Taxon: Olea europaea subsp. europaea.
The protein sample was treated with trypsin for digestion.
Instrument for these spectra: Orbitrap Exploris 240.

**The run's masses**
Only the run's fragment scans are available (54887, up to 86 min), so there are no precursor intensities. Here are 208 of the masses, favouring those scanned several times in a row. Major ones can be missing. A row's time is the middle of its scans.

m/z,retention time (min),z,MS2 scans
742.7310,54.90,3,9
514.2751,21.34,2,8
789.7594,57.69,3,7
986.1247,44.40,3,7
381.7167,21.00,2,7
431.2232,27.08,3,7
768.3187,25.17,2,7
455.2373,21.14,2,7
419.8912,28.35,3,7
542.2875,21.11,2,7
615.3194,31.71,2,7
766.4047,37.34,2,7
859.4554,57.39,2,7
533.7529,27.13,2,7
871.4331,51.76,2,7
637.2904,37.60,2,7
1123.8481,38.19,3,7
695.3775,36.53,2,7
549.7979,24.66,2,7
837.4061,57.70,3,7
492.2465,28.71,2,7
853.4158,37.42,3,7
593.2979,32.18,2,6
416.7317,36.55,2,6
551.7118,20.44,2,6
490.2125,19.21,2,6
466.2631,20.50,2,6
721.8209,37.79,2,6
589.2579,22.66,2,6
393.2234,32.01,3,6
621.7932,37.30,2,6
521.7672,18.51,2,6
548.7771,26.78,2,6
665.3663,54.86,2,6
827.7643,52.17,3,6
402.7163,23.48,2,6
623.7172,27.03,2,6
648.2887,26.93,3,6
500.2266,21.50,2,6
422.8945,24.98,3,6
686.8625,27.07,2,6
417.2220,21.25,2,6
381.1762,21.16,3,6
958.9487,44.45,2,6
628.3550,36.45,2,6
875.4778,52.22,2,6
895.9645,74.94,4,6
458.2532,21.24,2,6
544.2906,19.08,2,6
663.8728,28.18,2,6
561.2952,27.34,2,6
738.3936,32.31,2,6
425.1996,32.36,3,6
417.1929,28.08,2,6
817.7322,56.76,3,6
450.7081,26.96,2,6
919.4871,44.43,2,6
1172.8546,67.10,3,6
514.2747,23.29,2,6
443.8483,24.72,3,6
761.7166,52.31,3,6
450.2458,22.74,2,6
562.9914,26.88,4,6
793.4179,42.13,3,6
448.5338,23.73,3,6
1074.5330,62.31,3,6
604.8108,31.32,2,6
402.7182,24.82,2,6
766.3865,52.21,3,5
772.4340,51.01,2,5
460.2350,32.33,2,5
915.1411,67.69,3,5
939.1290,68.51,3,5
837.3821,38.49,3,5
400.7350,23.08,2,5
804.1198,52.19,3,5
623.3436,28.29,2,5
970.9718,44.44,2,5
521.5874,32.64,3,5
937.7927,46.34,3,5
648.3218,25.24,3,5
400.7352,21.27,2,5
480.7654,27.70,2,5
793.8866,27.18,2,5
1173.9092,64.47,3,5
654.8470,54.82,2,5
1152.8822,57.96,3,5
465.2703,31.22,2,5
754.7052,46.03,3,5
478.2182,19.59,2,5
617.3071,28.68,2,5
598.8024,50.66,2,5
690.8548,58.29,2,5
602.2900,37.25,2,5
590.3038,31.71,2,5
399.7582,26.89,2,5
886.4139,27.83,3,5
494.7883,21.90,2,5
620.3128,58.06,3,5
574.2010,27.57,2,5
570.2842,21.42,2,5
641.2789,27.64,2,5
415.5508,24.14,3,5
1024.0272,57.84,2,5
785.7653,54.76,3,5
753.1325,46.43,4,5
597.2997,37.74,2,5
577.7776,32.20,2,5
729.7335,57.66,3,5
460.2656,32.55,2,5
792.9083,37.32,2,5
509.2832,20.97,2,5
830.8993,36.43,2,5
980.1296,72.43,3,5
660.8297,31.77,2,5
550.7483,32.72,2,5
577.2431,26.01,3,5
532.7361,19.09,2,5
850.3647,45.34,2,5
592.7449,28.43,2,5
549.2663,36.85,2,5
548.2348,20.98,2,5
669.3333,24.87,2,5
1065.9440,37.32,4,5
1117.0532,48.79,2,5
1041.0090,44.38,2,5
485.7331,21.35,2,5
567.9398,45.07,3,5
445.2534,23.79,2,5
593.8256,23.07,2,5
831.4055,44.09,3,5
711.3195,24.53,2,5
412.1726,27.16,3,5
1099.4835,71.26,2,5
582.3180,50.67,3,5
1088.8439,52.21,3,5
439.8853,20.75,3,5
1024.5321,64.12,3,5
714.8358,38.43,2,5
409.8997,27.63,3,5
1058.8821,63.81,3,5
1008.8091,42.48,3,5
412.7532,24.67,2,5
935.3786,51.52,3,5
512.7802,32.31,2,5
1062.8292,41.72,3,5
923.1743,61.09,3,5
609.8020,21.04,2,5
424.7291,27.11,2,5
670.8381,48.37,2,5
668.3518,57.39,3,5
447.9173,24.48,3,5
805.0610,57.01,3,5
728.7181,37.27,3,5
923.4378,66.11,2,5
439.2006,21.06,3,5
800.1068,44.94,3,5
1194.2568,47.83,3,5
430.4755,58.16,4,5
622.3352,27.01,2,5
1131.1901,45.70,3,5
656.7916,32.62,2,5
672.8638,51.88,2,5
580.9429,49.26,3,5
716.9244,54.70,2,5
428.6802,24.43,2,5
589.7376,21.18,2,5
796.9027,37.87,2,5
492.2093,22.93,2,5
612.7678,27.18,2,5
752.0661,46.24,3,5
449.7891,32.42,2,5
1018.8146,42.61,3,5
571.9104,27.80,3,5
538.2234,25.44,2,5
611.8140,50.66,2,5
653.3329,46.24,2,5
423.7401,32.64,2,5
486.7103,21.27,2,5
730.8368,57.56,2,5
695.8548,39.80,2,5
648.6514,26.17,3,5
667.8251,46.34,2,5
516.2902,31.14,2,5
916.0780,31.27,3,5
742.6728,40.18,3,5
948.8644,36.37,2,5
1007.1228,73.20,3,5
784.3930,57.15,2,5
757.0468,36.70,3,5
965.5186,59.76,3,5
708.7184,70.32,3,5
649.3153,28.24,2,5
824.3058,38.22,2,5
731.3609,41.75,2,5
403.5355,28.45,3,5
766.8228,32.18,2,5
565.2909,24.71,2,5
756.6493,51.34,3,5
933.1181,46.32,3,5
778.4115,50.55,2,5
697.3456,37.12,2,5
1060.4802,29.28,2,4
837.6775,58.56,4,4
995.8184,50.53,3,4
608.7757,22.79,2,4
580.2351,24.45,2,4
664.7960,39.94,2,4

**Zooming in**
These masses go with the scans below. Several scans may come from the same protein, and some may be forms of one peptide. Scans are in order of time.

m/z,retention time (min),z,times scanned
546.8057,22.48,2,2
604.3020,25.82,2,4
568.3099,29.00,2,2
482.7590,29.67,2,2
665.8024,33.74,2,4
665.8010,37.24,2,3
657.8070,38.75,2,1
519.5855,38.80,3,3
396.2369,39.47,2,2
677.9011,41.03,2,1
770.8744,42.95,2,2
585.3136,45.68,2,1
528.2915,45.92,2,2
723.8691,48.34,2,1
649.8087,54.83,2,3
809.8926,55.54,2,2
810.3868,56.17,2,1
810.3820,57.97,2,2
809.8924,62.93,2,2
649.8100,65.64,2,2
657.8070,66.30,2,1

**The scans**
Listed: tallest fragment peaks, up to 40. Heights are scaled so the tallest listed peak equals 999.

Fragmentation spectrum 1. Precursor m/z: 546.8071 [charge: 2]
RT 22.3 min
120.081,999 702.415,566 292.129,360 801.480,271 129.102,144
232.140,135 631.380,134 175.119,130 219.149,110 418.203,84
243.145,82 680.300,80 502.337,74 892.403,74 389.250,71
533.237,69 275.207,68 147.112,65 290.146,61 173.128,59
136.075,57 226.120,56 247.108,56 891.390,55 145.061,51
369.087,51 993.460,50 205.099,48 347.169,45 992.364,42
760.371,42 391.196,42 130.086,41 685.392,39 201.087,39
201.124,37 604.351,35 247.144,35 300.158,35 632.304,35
Annotation:
147.112  y1
275.207  y2
389.250  y3
502.337  y4
631.380  y5
702.415  y6
801.480  y7
145.061  b2
292.129  b3
391.196  b4
129.102  y1-18
130.086  y1-17
685.392  y6-17
201.087  internal AE
205.099  internal GF
219.149  internal FV-28
243.145  internal NK
247.144  internal FV
120.081  imm F
Match: SGFVAELNKK
Confidence in the match: 0.99
From: PRp27-like protein (OLEA9_A082513, I6ZPI0)

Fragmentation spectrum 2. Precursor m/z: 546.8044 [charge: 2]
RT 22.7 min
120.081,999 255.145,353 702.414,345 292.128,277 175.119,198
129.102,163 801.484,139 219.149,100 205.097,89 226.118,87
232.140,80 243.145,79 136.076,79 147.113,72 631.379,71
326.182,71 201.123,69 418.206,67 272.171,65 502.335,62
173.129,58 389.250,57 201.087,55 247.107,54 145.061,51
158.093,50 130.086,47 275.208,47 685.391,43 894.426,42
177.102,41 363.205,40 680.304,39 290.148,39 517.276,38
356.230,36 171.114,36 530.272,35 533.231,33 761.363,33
The same precursor as scan 1 and at about the same time. Recurring here: that scan's b3, y1, y2, y3, y4, y5, y6 and y7.
Annotation:
147.113  y1
275.208  y2
389.250  y3
502.335  y4
631.379  y5
702.414  y6
801.484  y7
145.061  b2
292.128  b3
129.102  y1-18
130.086  y1-17
685.391  y6-17
171.114  internal VA
177.102  internal GF-28
201.087  internal AE
205.097  internal GF
243.145  internal NK
356.230  internal LNK
120.081  imm F
Match: SGFVAELNKK
Confidence in the match: 0.99
From: PRp27-like protein (OLEA9_A082513, I6ZPI0)

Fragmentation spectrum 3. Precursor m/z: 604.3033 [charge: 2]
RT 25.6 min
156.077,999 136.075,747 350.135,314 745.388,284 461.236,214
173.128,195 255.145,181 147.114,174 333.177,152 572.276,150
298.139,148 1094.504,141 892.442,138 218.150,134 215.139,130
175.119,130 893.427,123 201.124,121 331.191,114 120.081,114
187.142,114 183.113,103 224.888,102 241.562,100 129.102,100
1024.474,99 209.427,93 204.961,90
Annotation:
147.114  y1
218.150  y2
333.177  y3
461.236  y5
745.388  y8
892.442  y9
1094.504  y11
201.124  b2
129.102  y1-18
572.276  y6-17
183.113  b2-18
298.139  b3-18
173.128  a2
350.135  internal SDF
120.081  imm F
Match: LSDFGVQGADAK
Confidence in the match: 0.99
From: monodehydroascorbate reductase (NADH) (OLEA9_A114359, A0A8S0QX00)

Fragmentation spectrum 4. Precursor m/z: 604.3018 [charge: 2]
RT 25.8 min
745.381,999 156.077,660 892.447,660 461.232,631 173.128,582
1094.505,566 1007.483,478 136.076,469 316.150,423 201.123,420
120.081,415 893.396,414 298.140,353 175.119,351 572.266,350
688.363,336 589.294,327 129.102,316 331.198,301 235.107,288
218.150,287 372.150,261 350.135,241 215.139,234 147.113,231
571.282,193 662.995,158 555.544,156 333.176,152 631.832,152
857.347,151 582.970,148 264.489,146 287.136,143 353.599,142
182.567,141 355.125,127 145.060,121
Same precursor as scan 3 and at about the same time. Recurring here: that scan's b2, y1, y2, y3, y5, y8, y9 and y11.
Annotation:
147.113  y1
218.150  y2
333.176  y3
461.232  y5
589.294  y6
688.363  y7
745.381  y8
892.447  y9
1007.483  y10
1094.505  y11
201.123  b2
316.150  b3
129.102  y1-18
571.282  y6-18
572.266  y6-17
298.140  b3-18
173.128  a2
350.135  internal SDF
372.150  internal QGAD
120.081  imm F
Match: LSDFGVQGADAK
Confidence in the match: 0.99
From: monodehydroascorbate reductase (NADH) (OLEA9_A114359, A0A8S0QX00)

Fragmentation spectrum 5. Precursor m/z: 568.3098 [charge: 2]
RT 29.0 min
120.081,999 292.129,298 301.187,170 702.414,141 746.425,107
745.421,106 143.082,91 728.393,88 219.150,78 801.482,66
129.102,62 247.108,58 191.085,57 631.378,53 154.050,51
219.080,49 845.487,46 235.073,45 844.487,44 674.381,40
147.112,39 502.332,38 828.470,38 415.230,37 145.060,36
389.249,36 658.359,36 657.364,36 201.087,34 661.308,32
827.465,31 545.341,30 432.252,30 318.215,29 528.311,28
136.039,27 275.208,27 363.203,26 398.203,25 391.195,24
Against scan 1, the neutral mass is about 43.01 Da heavier. The peaks in common include scan 1's b2, b3, b4 and y1. Shifted by that mass: scan 1's y2 to 318.215, y3 to 432.252, y4 to 545.341, y5 to 674.381, y6 to 745.421.
Annotation:
147.112  y1
318.215  y2
432.252  y3
545.341  y4
674.381  y5
745.421  y6
844.487  y7
145.060  b2
292.129  b3
391.195  b4
129.102  y1-18
301.187  y2-17
415.230  y3-17
528.311  y4-17
657.364  y5-17
728.393  y6-17
827.465  y7-17
363.203  a4
201.087  internal AE
120.081  imm F
845.487  y7 13C
Match: SGFVAELNK(+43.01)K
Confidence in the match: 0.90
From: PRp27-like protein (OLEA9_A082513, I6ZPI0)

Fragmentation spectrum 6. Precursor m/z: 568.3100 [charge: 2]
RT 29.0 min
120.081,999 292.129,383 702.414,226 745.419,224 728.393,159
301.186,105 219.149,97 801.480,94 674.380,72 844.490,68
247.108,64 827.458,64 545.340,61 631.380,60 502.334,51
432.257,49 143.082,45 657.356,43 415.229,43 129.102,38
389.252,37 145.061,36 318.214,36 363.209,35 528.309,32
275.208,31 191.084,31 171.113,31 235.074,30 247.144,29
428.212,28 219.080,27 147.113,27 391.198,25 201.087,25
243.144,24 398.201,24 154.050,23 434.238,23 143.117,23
Same precursor as scan 5 and at about the same time. Recurring here: scan 5's b4, y1, y2, y3, y4, y5, y6 and y7.
Annotation:
147.113  y1
318.214  y2
432.257  y3
545.340  y4
674.380  y5
745.419  y6
844.490  y7
145.061  b2
292.129  b3
391.198  b4
129.102  y1-18
301.186  y2-17
415.229  y3-17
528.309  y4-17
657.356  y5-17
728.393  y6-17
827.458  y7-17
143.117  internal VA-28
171.113  internal VA
201.087  internal AE
219.149  internal FV-28
247.144  internal FV
428.212  internal AELN
120.081  imm F
Match: SGFVAELNK(+43.01)K
Confidence in the match: 0.90
From: PRp27-like protein (OLEA9_A082513, I6ZPI0)

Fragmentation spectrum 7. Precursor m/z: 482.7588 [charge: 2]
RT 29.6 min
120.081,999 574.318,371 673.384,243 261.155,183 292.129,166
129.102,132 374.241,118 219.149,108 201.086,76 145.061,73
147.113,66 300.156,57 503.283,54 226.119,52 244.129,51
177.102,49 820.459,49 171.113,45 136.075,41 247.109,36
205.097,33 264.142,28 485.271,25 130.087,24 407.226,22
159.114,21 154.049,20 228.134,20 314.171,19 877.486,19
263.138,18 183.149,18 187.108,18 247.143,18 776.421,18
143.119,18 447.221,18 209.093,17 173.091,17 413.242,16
Relative to scan 2, this peptide measures about 128.09 Da lighter. Shared peaks include scan 2's b2, b3 and y1. Shifted by that mass: scan 2's y3 to 261.155 (y2 here), y4 to 374.241 (y3 here), y5 to 503.283 (y4 here), y6 to 574.318 (y5 here), y7 to 673.384 (y6 here).
Annotation:
147.113  y1
261.155  y2
374.241  y3
503.283  y4
574.318  y5
673.384  y6
820.459  y7
877.486  y8
145.061  b2
292.129  b3
129.102  y1-18
130.087  y1-17
244.129  y2-17
485.271  y4-18
143.119  internal VA-28
171.113  internal VA
173.091  internal AE-28
177.102  internal GF-28
201.086  internal AE
205.097  internal GF
219.149  internal FV-28
228.134  internal LN
247.143  internal FV
300.156  internal VAE
314.171  internal AEL
413.242  internal VAEL
447.221  internal FVAE
120.081  imm F
Match: SGFVAELNK
Confidence in the match: 0.99
From: PRp27-like protein (OLEA9_A082513, I6ZPI0)

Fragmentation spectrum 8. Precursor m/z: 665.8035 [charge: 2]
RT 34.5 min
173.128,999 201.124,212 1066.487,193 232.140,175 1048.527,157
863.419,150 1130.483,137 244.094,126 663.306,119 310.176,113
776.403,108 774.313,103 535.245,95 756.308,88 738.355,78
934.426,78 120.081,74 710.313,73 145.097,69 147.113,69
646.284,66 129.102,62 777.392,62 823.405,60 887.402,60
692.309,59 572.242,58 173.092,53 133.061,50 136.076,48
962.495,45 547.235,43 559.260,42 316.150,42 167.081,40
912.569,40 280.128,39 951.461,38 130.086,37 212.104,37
Annotation:
147.113  y1
310.176  y2
572.242  y4
774.313  y5
887.402  y6
1130.483  y8
201.124  b2
316.150  b3
129.102  y1-18
130.086  y1-17
710.313  y5-64
756.308  y5-18
951.461  y7-64
1066.487  y8-64
173.128  a2
244.094  internal DQ
136.076  imm Y
Match: TVDQLW(+15.99)M(+15.99)DYK
Confidence in the match: 0.90
From: PRp27-like protein (OLEA9_A082513, I6ZPI0)

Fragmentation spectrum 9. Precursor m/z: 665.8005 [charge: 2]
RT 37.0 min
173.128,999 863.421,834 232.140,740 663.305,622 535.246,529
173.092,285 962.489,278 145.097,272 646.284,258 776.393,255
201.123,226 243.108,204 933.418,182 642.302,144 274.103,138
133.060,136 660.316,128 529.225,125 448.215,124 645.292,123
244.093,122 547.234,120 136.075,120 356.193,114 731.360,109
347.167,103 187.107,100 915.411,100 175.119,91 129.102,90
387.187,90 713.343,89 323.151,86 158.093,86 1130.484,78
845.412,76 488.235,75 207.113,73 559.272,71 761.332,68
Annotation: none made
Match: no peptide assigned

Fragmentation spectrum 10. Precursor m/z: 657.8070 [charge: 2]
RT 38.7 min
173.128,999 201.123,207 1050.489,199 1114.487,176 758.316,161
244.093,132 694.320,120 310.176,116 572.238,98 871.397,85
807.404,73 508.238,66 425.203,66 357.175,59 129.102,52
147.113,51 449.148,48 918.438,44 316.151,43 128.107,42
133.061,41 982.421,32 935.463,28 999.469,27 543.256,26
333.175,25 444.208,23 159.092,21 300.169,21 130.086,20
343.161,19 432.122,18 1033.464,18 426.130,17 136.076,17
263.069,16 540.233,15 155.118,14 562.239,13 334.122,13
Compared with scan 8, this peptide measures about 15.99 Da lighter. Shared peaks include scan 8's b2, b3, y1, y2 and y4. Shifted by that mass: scan 8's y5 to 758.316, y6 to 871.397, y8 to 1114.487.
Annotation:
147.113  y1
310.176  y2
425.203  y3
572.238  y4
758.316  y5
871.397  y6
1114.487  y8
201.123  b2
316.151  b3
444.208  b4
129.102  y1-18
130.086  y1-17
508.238  y4-64
694.320  y5-64
807.404  y6-64
935.463  y7-64
1050.489  y8-64
173.128  a2
244.093  internal DQ
263.069  internal M(+15.99)D
300.169  internal LW
334.122  internal WM(+15.99)
343.161  internal VDQ
357.175  internal DQL
426.130  internal M(+15.99)DY
449.148  internal WM(+15.99)D
543.256  internal DQLW
136.076  imm Y
159.092  imm W
Match: TVDQLWM(+15.99)DYK
Confidence in the match: 0.99
From: PRp27-like protein (OLEA9_A082513, I6ZPI0)

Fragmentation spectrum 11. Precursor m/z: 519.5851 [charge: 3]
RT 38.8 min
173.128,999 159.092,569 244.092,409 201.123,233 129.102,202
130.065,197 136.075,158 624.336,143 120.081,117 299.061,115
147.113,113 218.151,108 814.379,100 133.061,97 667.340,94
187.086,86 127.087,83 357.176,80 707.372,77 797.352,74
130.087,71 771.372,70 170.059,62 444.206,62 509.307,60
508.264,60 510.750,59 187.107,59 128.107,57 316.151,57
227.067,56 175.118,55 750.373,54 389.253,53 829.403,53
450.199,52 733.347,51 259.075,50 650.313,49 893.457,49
Against scan 8, the neutral mass is about 226.14 Da heavier. Shared peaks include scan 8's b2, b3 and y1.
Annotation:
147.113  y1
218.151  y2
389.253  y3
667.340  y5
814.379  y6
201.123  b2
316.151  b3
444.206  b4
129.102  y1-18
130.087  y1-17
650.313  y5-17
797.352  y6-17
173.128  a2
244.092  internal DQ
357.176  internal DQL
450.199  internal DYK(+43.01)
136.075  imm Y
159.092  imm W
Match: TVDQLWM(+15.99)DYK(+43.01)AK
Confidence in the match: 0.85
From: PRp27-like protein (OLEA9_A082513, I6ZPI0)

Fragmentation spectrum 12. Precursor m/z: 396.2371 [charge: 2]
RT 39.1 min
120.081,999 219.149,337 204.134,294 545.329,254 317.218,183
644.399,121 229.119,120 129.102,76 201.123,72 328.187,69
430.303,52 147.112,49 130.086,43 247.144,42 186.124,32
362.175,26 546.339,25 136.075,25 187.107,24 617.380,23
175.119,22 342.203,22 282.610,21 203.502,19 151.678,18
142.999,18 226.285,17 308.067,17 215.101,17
Annotation:
147.112  y1
204.134  y2
317.218  y3
430.303  y4
545.329  y5
644.399  y6
247.144  b2
362.175  b3
129.102  y1-18
130.086  y1-17
186.124  y2-18
187.107  y2-17
219.149  a2
201.123  internal DL-28
215.101  internal VD
229.119  internal DL
328.187  internal VDL
342.203  internal DLL
120.081  imm F
Match: FVDLLGK
Confidence in the match: 0.99
From: PRp27-like protein (OLEA9_A082513, I6ZPI0)

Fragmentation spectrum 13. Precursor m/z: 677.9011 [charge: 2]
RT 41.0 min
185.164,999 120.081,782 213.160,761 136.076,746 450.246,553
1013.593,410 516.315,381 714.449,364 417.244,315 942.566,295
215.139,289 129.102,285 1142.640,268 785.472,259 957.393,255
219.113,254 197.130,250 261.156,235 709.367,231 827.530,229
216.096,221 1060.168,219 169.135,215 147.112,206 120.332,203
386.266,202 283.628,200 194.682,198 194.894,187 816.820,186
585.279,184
Annotation:
147.112  y1
261.156  y3
417.244  y5
516.315  y6
714.449  y8
827.530  y9
942.566  y10
1013.593  y11
1142.640  y12
213.160  b2
129.102  y1-18
185.164  a2
Match: VLEADIVVVGVGGK
Confidence in the match: 0.99
From: monodehydroascorbate reductase (NADH) (OLEA9_A114359, A0A8S0QX00)

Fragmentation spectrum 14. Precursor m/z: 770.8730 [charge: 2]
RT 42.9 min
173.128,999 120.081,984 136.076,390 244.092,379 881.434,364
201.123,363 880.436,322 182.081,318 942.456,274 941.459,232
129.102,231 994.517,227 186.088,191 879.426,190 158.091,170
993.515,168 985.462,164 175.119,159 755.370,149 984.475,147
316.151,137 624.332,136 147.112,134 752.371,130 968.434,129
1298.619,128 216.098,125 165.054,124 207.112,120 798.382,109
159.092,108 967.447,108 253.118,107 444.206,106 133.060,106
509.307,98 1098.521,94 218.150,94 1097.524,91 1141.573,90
Annotation: none made
Match: unassigned

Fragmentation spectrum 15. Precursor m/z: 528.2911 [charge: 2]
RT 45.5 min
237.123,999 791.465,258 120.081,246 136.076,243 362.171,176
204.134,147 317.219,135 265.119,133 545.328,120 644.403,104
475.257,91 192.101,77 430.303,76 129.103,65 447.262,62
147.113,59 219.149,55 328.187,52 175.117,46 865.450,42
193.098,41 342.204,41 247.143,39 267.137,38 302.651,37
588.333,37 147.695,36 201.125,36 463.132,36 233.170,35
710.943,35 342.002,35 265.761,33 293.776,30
Compared with scan 12, the neutral mass is about 264.11 Da heavier. The peaks in common include that scan's y1, y2, y3, y4, y5 and y6.
Annotation:
147.113  y1
204.134  y2
317.219  y3
430.303  y4
545.328  y5
644.403  y6
791.465  y7
265.119  b2
129.103  y1-18
237.123  a2
219.149  internal FV-28
247.143  internal FV
328.187  internal VDL
342.204  internal DLL
362.171  internal FVD
475.257  internal FVDL
120.081  imm F
136.076  imm Y
Match: TYFVDLLGK
Confidence in the match: 0.99
From: PRp27-like protein (OLEA9_A082513, I6ZPI0)

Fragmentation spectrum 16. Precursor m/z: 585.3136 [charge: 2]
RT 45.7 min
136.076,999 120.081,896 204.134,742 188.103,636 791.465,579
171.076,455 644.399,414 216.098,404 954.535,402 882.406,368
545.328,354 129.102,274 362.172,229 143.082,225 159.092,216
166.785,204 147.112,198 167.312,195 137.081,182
Compared with scan 15, this peptide measures about 114.04 Da heavier. Recurring here: that scan's y1, y2, y5, y6 and y7.
Annotation:
147.112  y1
204.134  y2
545.328  y5
644.399  y6
791.465  y7
954.535  y8
216.098  b2
129.102  y1-18
188.103  a2
362.172  internal FVD
120.081  imm F
136.076  imm Y
137.081  imm Y 13C
Match: NTYFVDLLGK
Confidence in the match: 0.99
From: PRp27-like protein (OLEA9_A082513, I6ZPI0)

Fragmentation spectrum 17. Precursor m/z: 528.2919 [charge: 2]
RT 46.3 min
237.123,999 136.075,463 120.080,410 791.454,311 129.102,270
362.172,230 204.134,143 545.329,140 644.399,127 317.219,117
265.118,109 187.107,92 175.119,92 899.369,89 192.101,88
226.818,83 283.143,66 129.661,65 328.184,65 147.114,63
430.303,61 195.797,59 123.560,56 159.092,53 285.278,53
The same precursor as scan 15. Recurring here: that scan's b2, y1, y2, y3, y4, y5 and y6.
Annotation:
147.114  y1
204.134  y2
317.219  y3
430.303  y4
545.329  y5
644.399  y6
265.118  b2
129.102  y1-18
187.107  y2-17
237.123  a2
328.184  internal VDL
362.172  internal FVD
120.080  imm F
136.075  imm Y
Match: TYFVDLLGK
Confidence in the match: 0.99
From: PRp27-like protein (OLEA9_A082513, I6ZPI0)

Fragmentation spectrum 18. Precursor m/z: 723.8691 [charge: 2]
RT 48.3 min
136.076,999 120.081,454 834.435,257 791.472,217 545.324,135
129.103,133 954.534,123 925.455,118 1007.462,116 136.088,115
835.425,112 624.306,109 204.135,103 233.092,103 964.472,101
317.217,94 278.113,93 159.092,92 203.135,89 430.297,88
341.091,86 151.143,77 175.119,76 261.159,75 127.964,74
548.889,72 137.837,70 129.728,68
Against scan 16, the neutral mass is about 277.11 Da heavier. Shared peaks include that scan's y2, y5, y7 and y8.
Annotation:
204.135  y2
317.217  y3
430.297  y4
545.324  y5
791.472  y7
954.534  y8
278.113  b2
129.103  y1-18
120.081  imm F
136.076  imm Y
Match: YNNTYFVDLLGK
Confidence in the match: 0.99
From: PRp27-like protein (OLEA9_A082513, I6ZPI0)

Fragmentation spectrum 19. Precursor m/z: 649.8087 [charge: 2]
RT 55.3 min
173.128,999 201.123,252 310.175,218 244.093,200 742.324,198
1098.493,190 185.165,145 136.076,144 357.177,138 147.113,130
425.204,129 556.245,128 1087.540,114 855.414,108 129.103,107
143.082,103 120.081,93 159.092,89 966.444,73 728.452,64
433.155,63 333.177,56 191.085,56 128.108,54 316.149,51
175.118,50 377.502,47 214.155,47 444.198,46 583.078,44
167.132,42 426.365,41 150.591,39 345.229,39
Relative to scan 10, the neutral mass is about 16.00 Da lighter. The peaks in common include that scan's b2, b3, y1, y2 and y3. Shifted by that mass: that scan's y4 to 556.245, y5 to 742.324, y6 to 855.414, y8 to 1098.493.
Annotation:
147.113  y1
310.175  y2
425.204  y3
556.245  y4
742.324  y5
855.414  y6
1098.493  y8
201.123  b2
316.149  b3
129.103  y1-18
966.444  y7-17
173.128  a2
244.093  internal DQ
357.177  internal DQL
433.155  internal WMD
136.076  imm Y
159.092  imm W
Match: TVDQLWMDYK
Confidence in the match: 0.99
From: PRp27-like protein (OLEA9_A082513, I6ZPI0)

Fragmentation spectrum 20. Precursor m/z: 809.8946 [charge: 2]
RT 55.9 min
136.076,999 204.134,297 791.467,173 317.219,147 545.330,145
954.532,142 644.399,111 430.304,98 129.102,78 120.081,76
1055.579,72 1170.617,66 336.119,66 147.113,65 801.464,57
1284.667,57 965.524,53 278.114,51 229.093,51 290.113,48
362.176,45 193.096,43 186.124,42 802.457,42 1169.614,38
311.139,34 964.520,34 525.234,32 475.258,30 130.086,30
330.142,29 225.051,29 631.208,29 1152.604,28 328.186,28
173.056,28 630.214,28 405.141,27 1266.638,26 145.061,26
Relative to scan 18, the neutral mass is about 172.05 Da heavier. The peaks in common include that scan's y2, y3, y4, y5, y7 and y8.
Annotation:
147.113  y1
204.134  y2
317.219  y3
430.304  y4
545.330  y5
644.399  y6
791.467  y7
954.532  y8
1055.579  y9
1169.614  y10
173.056  b2
336.119  b3
129.102  y1-18
130.086  y1-17
186.124  y2-18
1152.604  y10-17
1266.638  y11-17
145.061  a2
229.093  internal NN
278.114  internal YN
311.139  internal YF
328.186  internal VDL
330.142  internal NNT
475.258  internal FVDL
525.234  internal YFVD
120.081  imm F
136.076  imm Y
Match: DGYNNTYFVDLLGK
Confidence in the match: 0.99
From: PRp27-like protein (OLEA9_A082513, I6ZPI0)

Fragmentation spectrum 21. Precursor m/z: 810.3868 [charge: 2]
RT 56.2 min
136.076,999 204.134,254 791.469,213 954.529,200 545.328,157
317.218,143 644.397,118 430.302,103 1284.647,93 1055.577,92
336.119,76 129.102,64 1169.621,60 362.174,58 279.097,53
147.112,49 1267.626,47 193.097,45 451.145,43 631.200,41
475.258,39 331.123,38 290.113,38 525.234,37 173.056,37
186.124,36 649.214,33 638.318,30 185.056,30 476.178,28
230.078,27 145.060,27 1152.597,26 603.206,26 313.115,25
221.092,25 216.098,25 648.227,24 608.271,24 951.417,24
Compared with scan 20, this peptide measures about 0.98 Da heavier. Recurring here: scan 20's y3, y4, y5, y6, y7, y8, y9 and y10.
Annotation:
147.112  y1
204.134  y2
317.218  y3
430.302  y4
545.328  y5
644.397  y6
791.469  y7
954.529  y8
1055.577  y9
1169.621  y10
1284.647  y11
173.056  b2
336.119  b3
451.145  b4
129.102  y1-18
186.124  y2-18
1152.597  y10-17
1267.626  y11-17
648.227  b6-18
649.214  b6-17
145.060  a2
193.097  internal GY-28
216.098  internal NT
221.092  internal GY
230.078  internal N(+0.98)N
279.097  internal YN(+0.98)
313.115  internal N(+0.98)NT-18
331.123  internal N(+0.98)NT
475.258  internal FVDL
525.234  internal YFVD
136.076  imm Y
Match: DGYN(+0.98)NTYFVDLLGK
Confidence in the match: 0.99
From: PRp27-like protein (OLEA9_A082513, I6ZPI0)

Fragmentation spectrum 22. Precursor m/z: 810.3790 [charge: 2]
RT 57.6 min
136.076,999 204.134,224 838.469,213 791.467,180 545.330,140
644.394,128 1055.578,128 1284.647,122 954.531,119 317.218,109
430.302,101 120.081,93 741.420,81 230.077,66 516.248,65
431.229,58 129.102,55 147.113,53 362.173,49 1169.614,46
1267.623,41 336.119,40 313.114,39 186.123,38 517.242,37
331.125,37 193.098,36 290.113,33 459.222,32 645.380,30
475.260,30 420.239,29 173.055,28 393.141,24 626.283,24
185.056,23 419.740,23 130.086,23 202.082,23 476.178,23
The same precursor as scan 21. Shared peaks include scan 21's y4, y5, y6, y7, y8, y9, y10 and y11.
Annotation:
147.113  y1
204.134  y2
317.218  y3
430.302  y4
545.330  y5
644.394  y6
791.467  y7
954.531  y8
1055.578  y9
1169.614  y10
1284.647  y11
173.055  b2
336.119  b3
129.102  y1-18
130.086  y1-17
186.123  y2-18
1267.623  y11-17
202.082  internal N(+0.98)N-28
230.077  internal N(+0.98)N
313.114  internal N(+0.98)NT-18
331.125  internal N(+0.98)NT
362.173  internal FVD
393.141  internal YN(+0.98)N
120.081  imm F
136.076  imm Y
Match: DGYN(+0.98)NTYFVDLLGK
Confidence in the match: 0.90
Other contenders: DGYNN(+0.98)TYFVDLLGK 0.05
Too few site-determining ions to place the modification firmly.
From: PRp27-like protein (OLEA9_A082513, I6ZPI0)

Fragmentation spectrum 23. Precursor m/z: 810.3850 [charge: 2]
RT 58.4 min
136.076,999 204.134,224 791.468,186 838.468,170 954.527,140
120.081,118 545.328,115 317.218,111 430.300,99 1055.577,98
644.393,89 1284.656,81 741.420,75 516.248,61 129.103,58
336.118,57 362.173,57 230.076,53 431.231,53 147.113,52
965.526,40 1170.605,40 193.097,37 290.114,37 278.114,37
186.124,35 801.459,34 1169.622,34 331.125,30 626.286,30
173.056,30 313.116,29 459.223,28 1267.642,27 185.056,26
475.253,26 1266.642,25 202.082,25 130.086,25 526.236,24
Same precursor as scan 21, but 2 min later. The peaks in common include scan 21's y4, y5, y6, y7, y8, y9, y10 and y11.
Annotation:
147.113  y1
204.134  y2
317.218  y3
430.300  y4
545.328  y5
644.393  y6
791.468  y7
954.527  y8
1055.577  y9
1169.622  y10
1284.656  y11
173.056  b2
336.118  b3
129.103  y1-18
130.086  y1-17
186.124  y2-18
1266.642  y11-18
202.082  internal N(+0.98)N-28
230.076  internal N(+0.98)N
313.116  internal N(+0.98)NT-18
331.125  internal N(+0.98)NT
362.173  internal FVD
475.253  internal FVDL
120.081  imm F
136.076  imm Y
1267.642  y11-18 13C
Match: DGYN(+0.98)NTYFVDLLGK
Confidence in the match: 0.50
Other contenders: DGYNN(+0.98)TYFVDLLGK 0.45
Too few site-determining ions to place the modification firmly.
From: PRp27-like protein (OLEA9_A082513, I6ZPI0)

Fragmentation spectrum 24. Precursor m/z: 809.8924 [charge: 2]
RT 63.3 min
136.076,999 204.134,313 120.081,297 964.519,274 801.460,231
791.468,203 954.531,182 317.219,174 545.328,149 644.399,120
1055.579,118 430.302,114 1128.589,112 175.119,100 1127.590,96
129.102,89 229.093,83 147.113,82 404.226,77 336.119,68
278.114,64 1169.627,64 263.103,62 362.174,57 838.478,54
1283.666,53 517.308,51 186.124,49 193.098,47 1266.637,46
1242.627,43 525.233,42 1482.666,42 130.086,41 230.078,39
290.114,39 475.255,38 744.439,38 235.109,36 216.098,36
Same precursor as scan 20, but 7 min later. The peaks in common include scan 20's y3, y4, y5, y6, y7, y8, y9 and y10.
Annotation:
147.113  y1
204.134  y2
317.219  y3
430.302  y4
545.328  y5
644.399  y6
791.468  y7
954.531  y8
1055.579  y9
1169.627  y10
1283.666  y11
336.119  b3
129.102  y1-18
130.086  y1-17
186.124  y2-18
1266.637  y11-17
216.098  internal NT
229.093  internal NN
278.114  internal YN
362.174  internal FVD
475.255  internal FVDL
525.233  internal YFVD
120.081  imm F
136.076  imm Y
Match: DGYNNTYFVDLLGK
Confidence in the match: 0.99
From: PRp27-like protein (OLEA9_A082513, I6ZPI0)

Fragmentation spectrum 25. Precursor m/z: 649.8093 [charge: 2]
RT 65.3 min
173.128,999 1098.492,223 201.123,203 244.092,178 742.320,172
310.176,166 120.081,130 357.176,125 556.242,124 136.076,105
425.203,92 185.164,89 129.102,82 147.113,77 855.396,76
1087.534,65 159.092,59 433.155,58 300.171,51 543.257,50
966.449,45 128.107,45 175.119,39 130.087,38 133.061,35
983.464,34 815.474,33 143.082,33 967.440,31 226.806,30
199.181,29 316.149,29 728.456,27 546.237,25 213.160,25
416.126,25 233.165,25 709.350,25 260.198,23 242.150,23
The same precursor as scan 19, but 10 min later. Shared peaks include scan 19's b2, b3, y1, y2, y3, y4, y5 and y8.
Annotation:
147.113  y1
310.176  y2
425.203  y3
556.242  y4
742.320  y5
983.464  y7
1098.492  y8
201.123  b2
316.149  b3
129.102  y1-18
130.087  y1-17
173.128  a2
242.150  internal QL
244.092  internal DQ
300.171  internal LW
357.176  internal DQL
433.155  internal WMD
543.257  internal DQLW
546.237  internal LWMD
136.076  imm Y
159.092  imm W
Match: TVDQLWMDYK
Confidence in the match: 0.99
From: PRp27-like protein (OLEA9_A082513, I6ZPI0)

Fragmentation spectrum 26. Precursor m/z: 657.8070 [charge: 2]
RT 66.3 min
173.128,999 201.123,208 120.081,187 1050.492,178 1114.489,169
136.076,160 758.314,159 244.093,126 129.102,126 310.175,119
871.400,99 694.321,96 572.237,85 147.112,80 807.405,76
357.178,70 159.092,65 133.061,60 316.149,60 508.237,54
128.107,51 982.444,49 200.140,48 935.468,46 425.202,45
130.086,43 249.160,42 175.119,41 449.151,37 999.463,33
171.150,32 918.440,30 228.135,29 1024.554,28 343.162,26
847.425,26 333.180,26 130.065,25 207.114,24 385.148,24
The same precursor as scan 10, but 28 min later. Shared peaks include scan 10's b3, y1, y2, y3, y4, y5, y6 and y8.
Annotation:
147.112  y1
310.175  y2
425.202  y3
572.237  y4
758.314  y5
871.400  y6
999.463  y7
1114.489  y8
201.123  b2
316.149  b3
129.102  y1-18
130.086  y1-17
508.237  y4-64
694.321  y5-64
807.405  y6-64
1050.492  y8-64
173.128  a2
244.093  internal DQ
343.162  internal VDQ
357.178  internal DQL
449.151  internal WM(+15.99)D
136.076  imm Y
159.092  imm W
Match: TVDQLWM(+15.99)DYK
Confidence in the match: 0.99
From: PRp27-like protein (OLEA9_A082513, I6ZPI0)

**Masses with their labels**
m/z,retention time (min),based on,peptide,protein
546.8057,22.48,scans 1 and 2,SGFVAELNKK,PRp27-like protein (I6ZPI0)
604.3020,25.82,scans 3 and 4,LSDFGVQGADAK,monodehydroascorbate reductase (NADH) (A0A8S0QX00)
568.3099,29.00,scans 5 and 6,SGFVAELNK(+43.01)K,PRp27-like protein (I6ZPI0)
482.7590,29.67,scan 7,SGFVAELNK,PRp27-like protein (I6ZPI0)
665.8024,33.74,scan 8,TVDQLW(+15.99)M(+15.99)DYK,PRp27-like protein (I6ZPI0)
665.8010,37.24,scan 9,unknown,-
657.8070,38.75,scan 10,TVDQLWM(+15.99)DYK,PRp27-like protein (I6ZPI0)
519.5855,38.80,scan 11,TVDQLWM(+15.99)DYK(+43.01)AK,PRp27-like protein (I6ZPI0)
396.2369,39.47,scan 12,FVDLLGK,PRp27-like protein (I6ZPI0)
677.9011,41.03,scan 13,VLEADIVVVGVGGK,monodehydroascorbate reductase (NADH) (A0A8S0QX00)
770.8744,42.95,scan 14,unknown,-
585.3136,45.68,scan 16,NTYFVDLLGK,PRp27-like protein (I6ZPI0)
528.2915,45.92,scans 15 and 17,TYFVDLLGK,PRp27-like protein (I6ZPI0)
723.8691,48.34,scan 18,YNNTYFVDLLGK,PRp27-like protein (I6ZPI0)
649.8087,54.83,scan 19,TVDQLWMDYK,PRp27-like protein (I6ZPI0)
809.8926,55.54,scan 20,DGYNNTYFVDLLGK,PRp27-like protein (I6ZPI0)
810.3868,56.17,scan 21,DGYN(+0.98)NTYFVDLLGK,PRp27-like protein (I6ZPI0)
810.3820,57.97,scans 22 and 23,DGYN(+0.98)NTYFVDLLGK (site uncertain),PRp27-like protein (I6ZPI0)
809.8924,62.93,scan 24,DGYNNTYFVDLLGK,PRp27-like protein (I6ZPI0)
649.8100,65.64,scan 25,TVDQLWMDYK,PRp27-like protein (I6ZPI0)
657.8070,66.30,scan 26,TVDQLWM(+15.99)DYK,PRp27-like protein (I6ZPI0)

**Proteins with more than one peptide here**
- Scans 1, 2, 5, 6, 7, 8, 10, 11, 12, 15, 16, 17, 18, 19, 20, 21, 22, 23, 24, 25 and 26: 9 peptides of PRp27-like protein (OLEA9_A082513, I6ZPI0). These scans cover residues 189-198 and 201-226 of its 229 residues.
- Scans 3, 4 and 13: 2 peptides of monodehydroascorbate reductase (NADH) (OLEA9_A114359, A0A8S0QX00). These scans cover residues 129-140 and 249-262 of its 438 residues.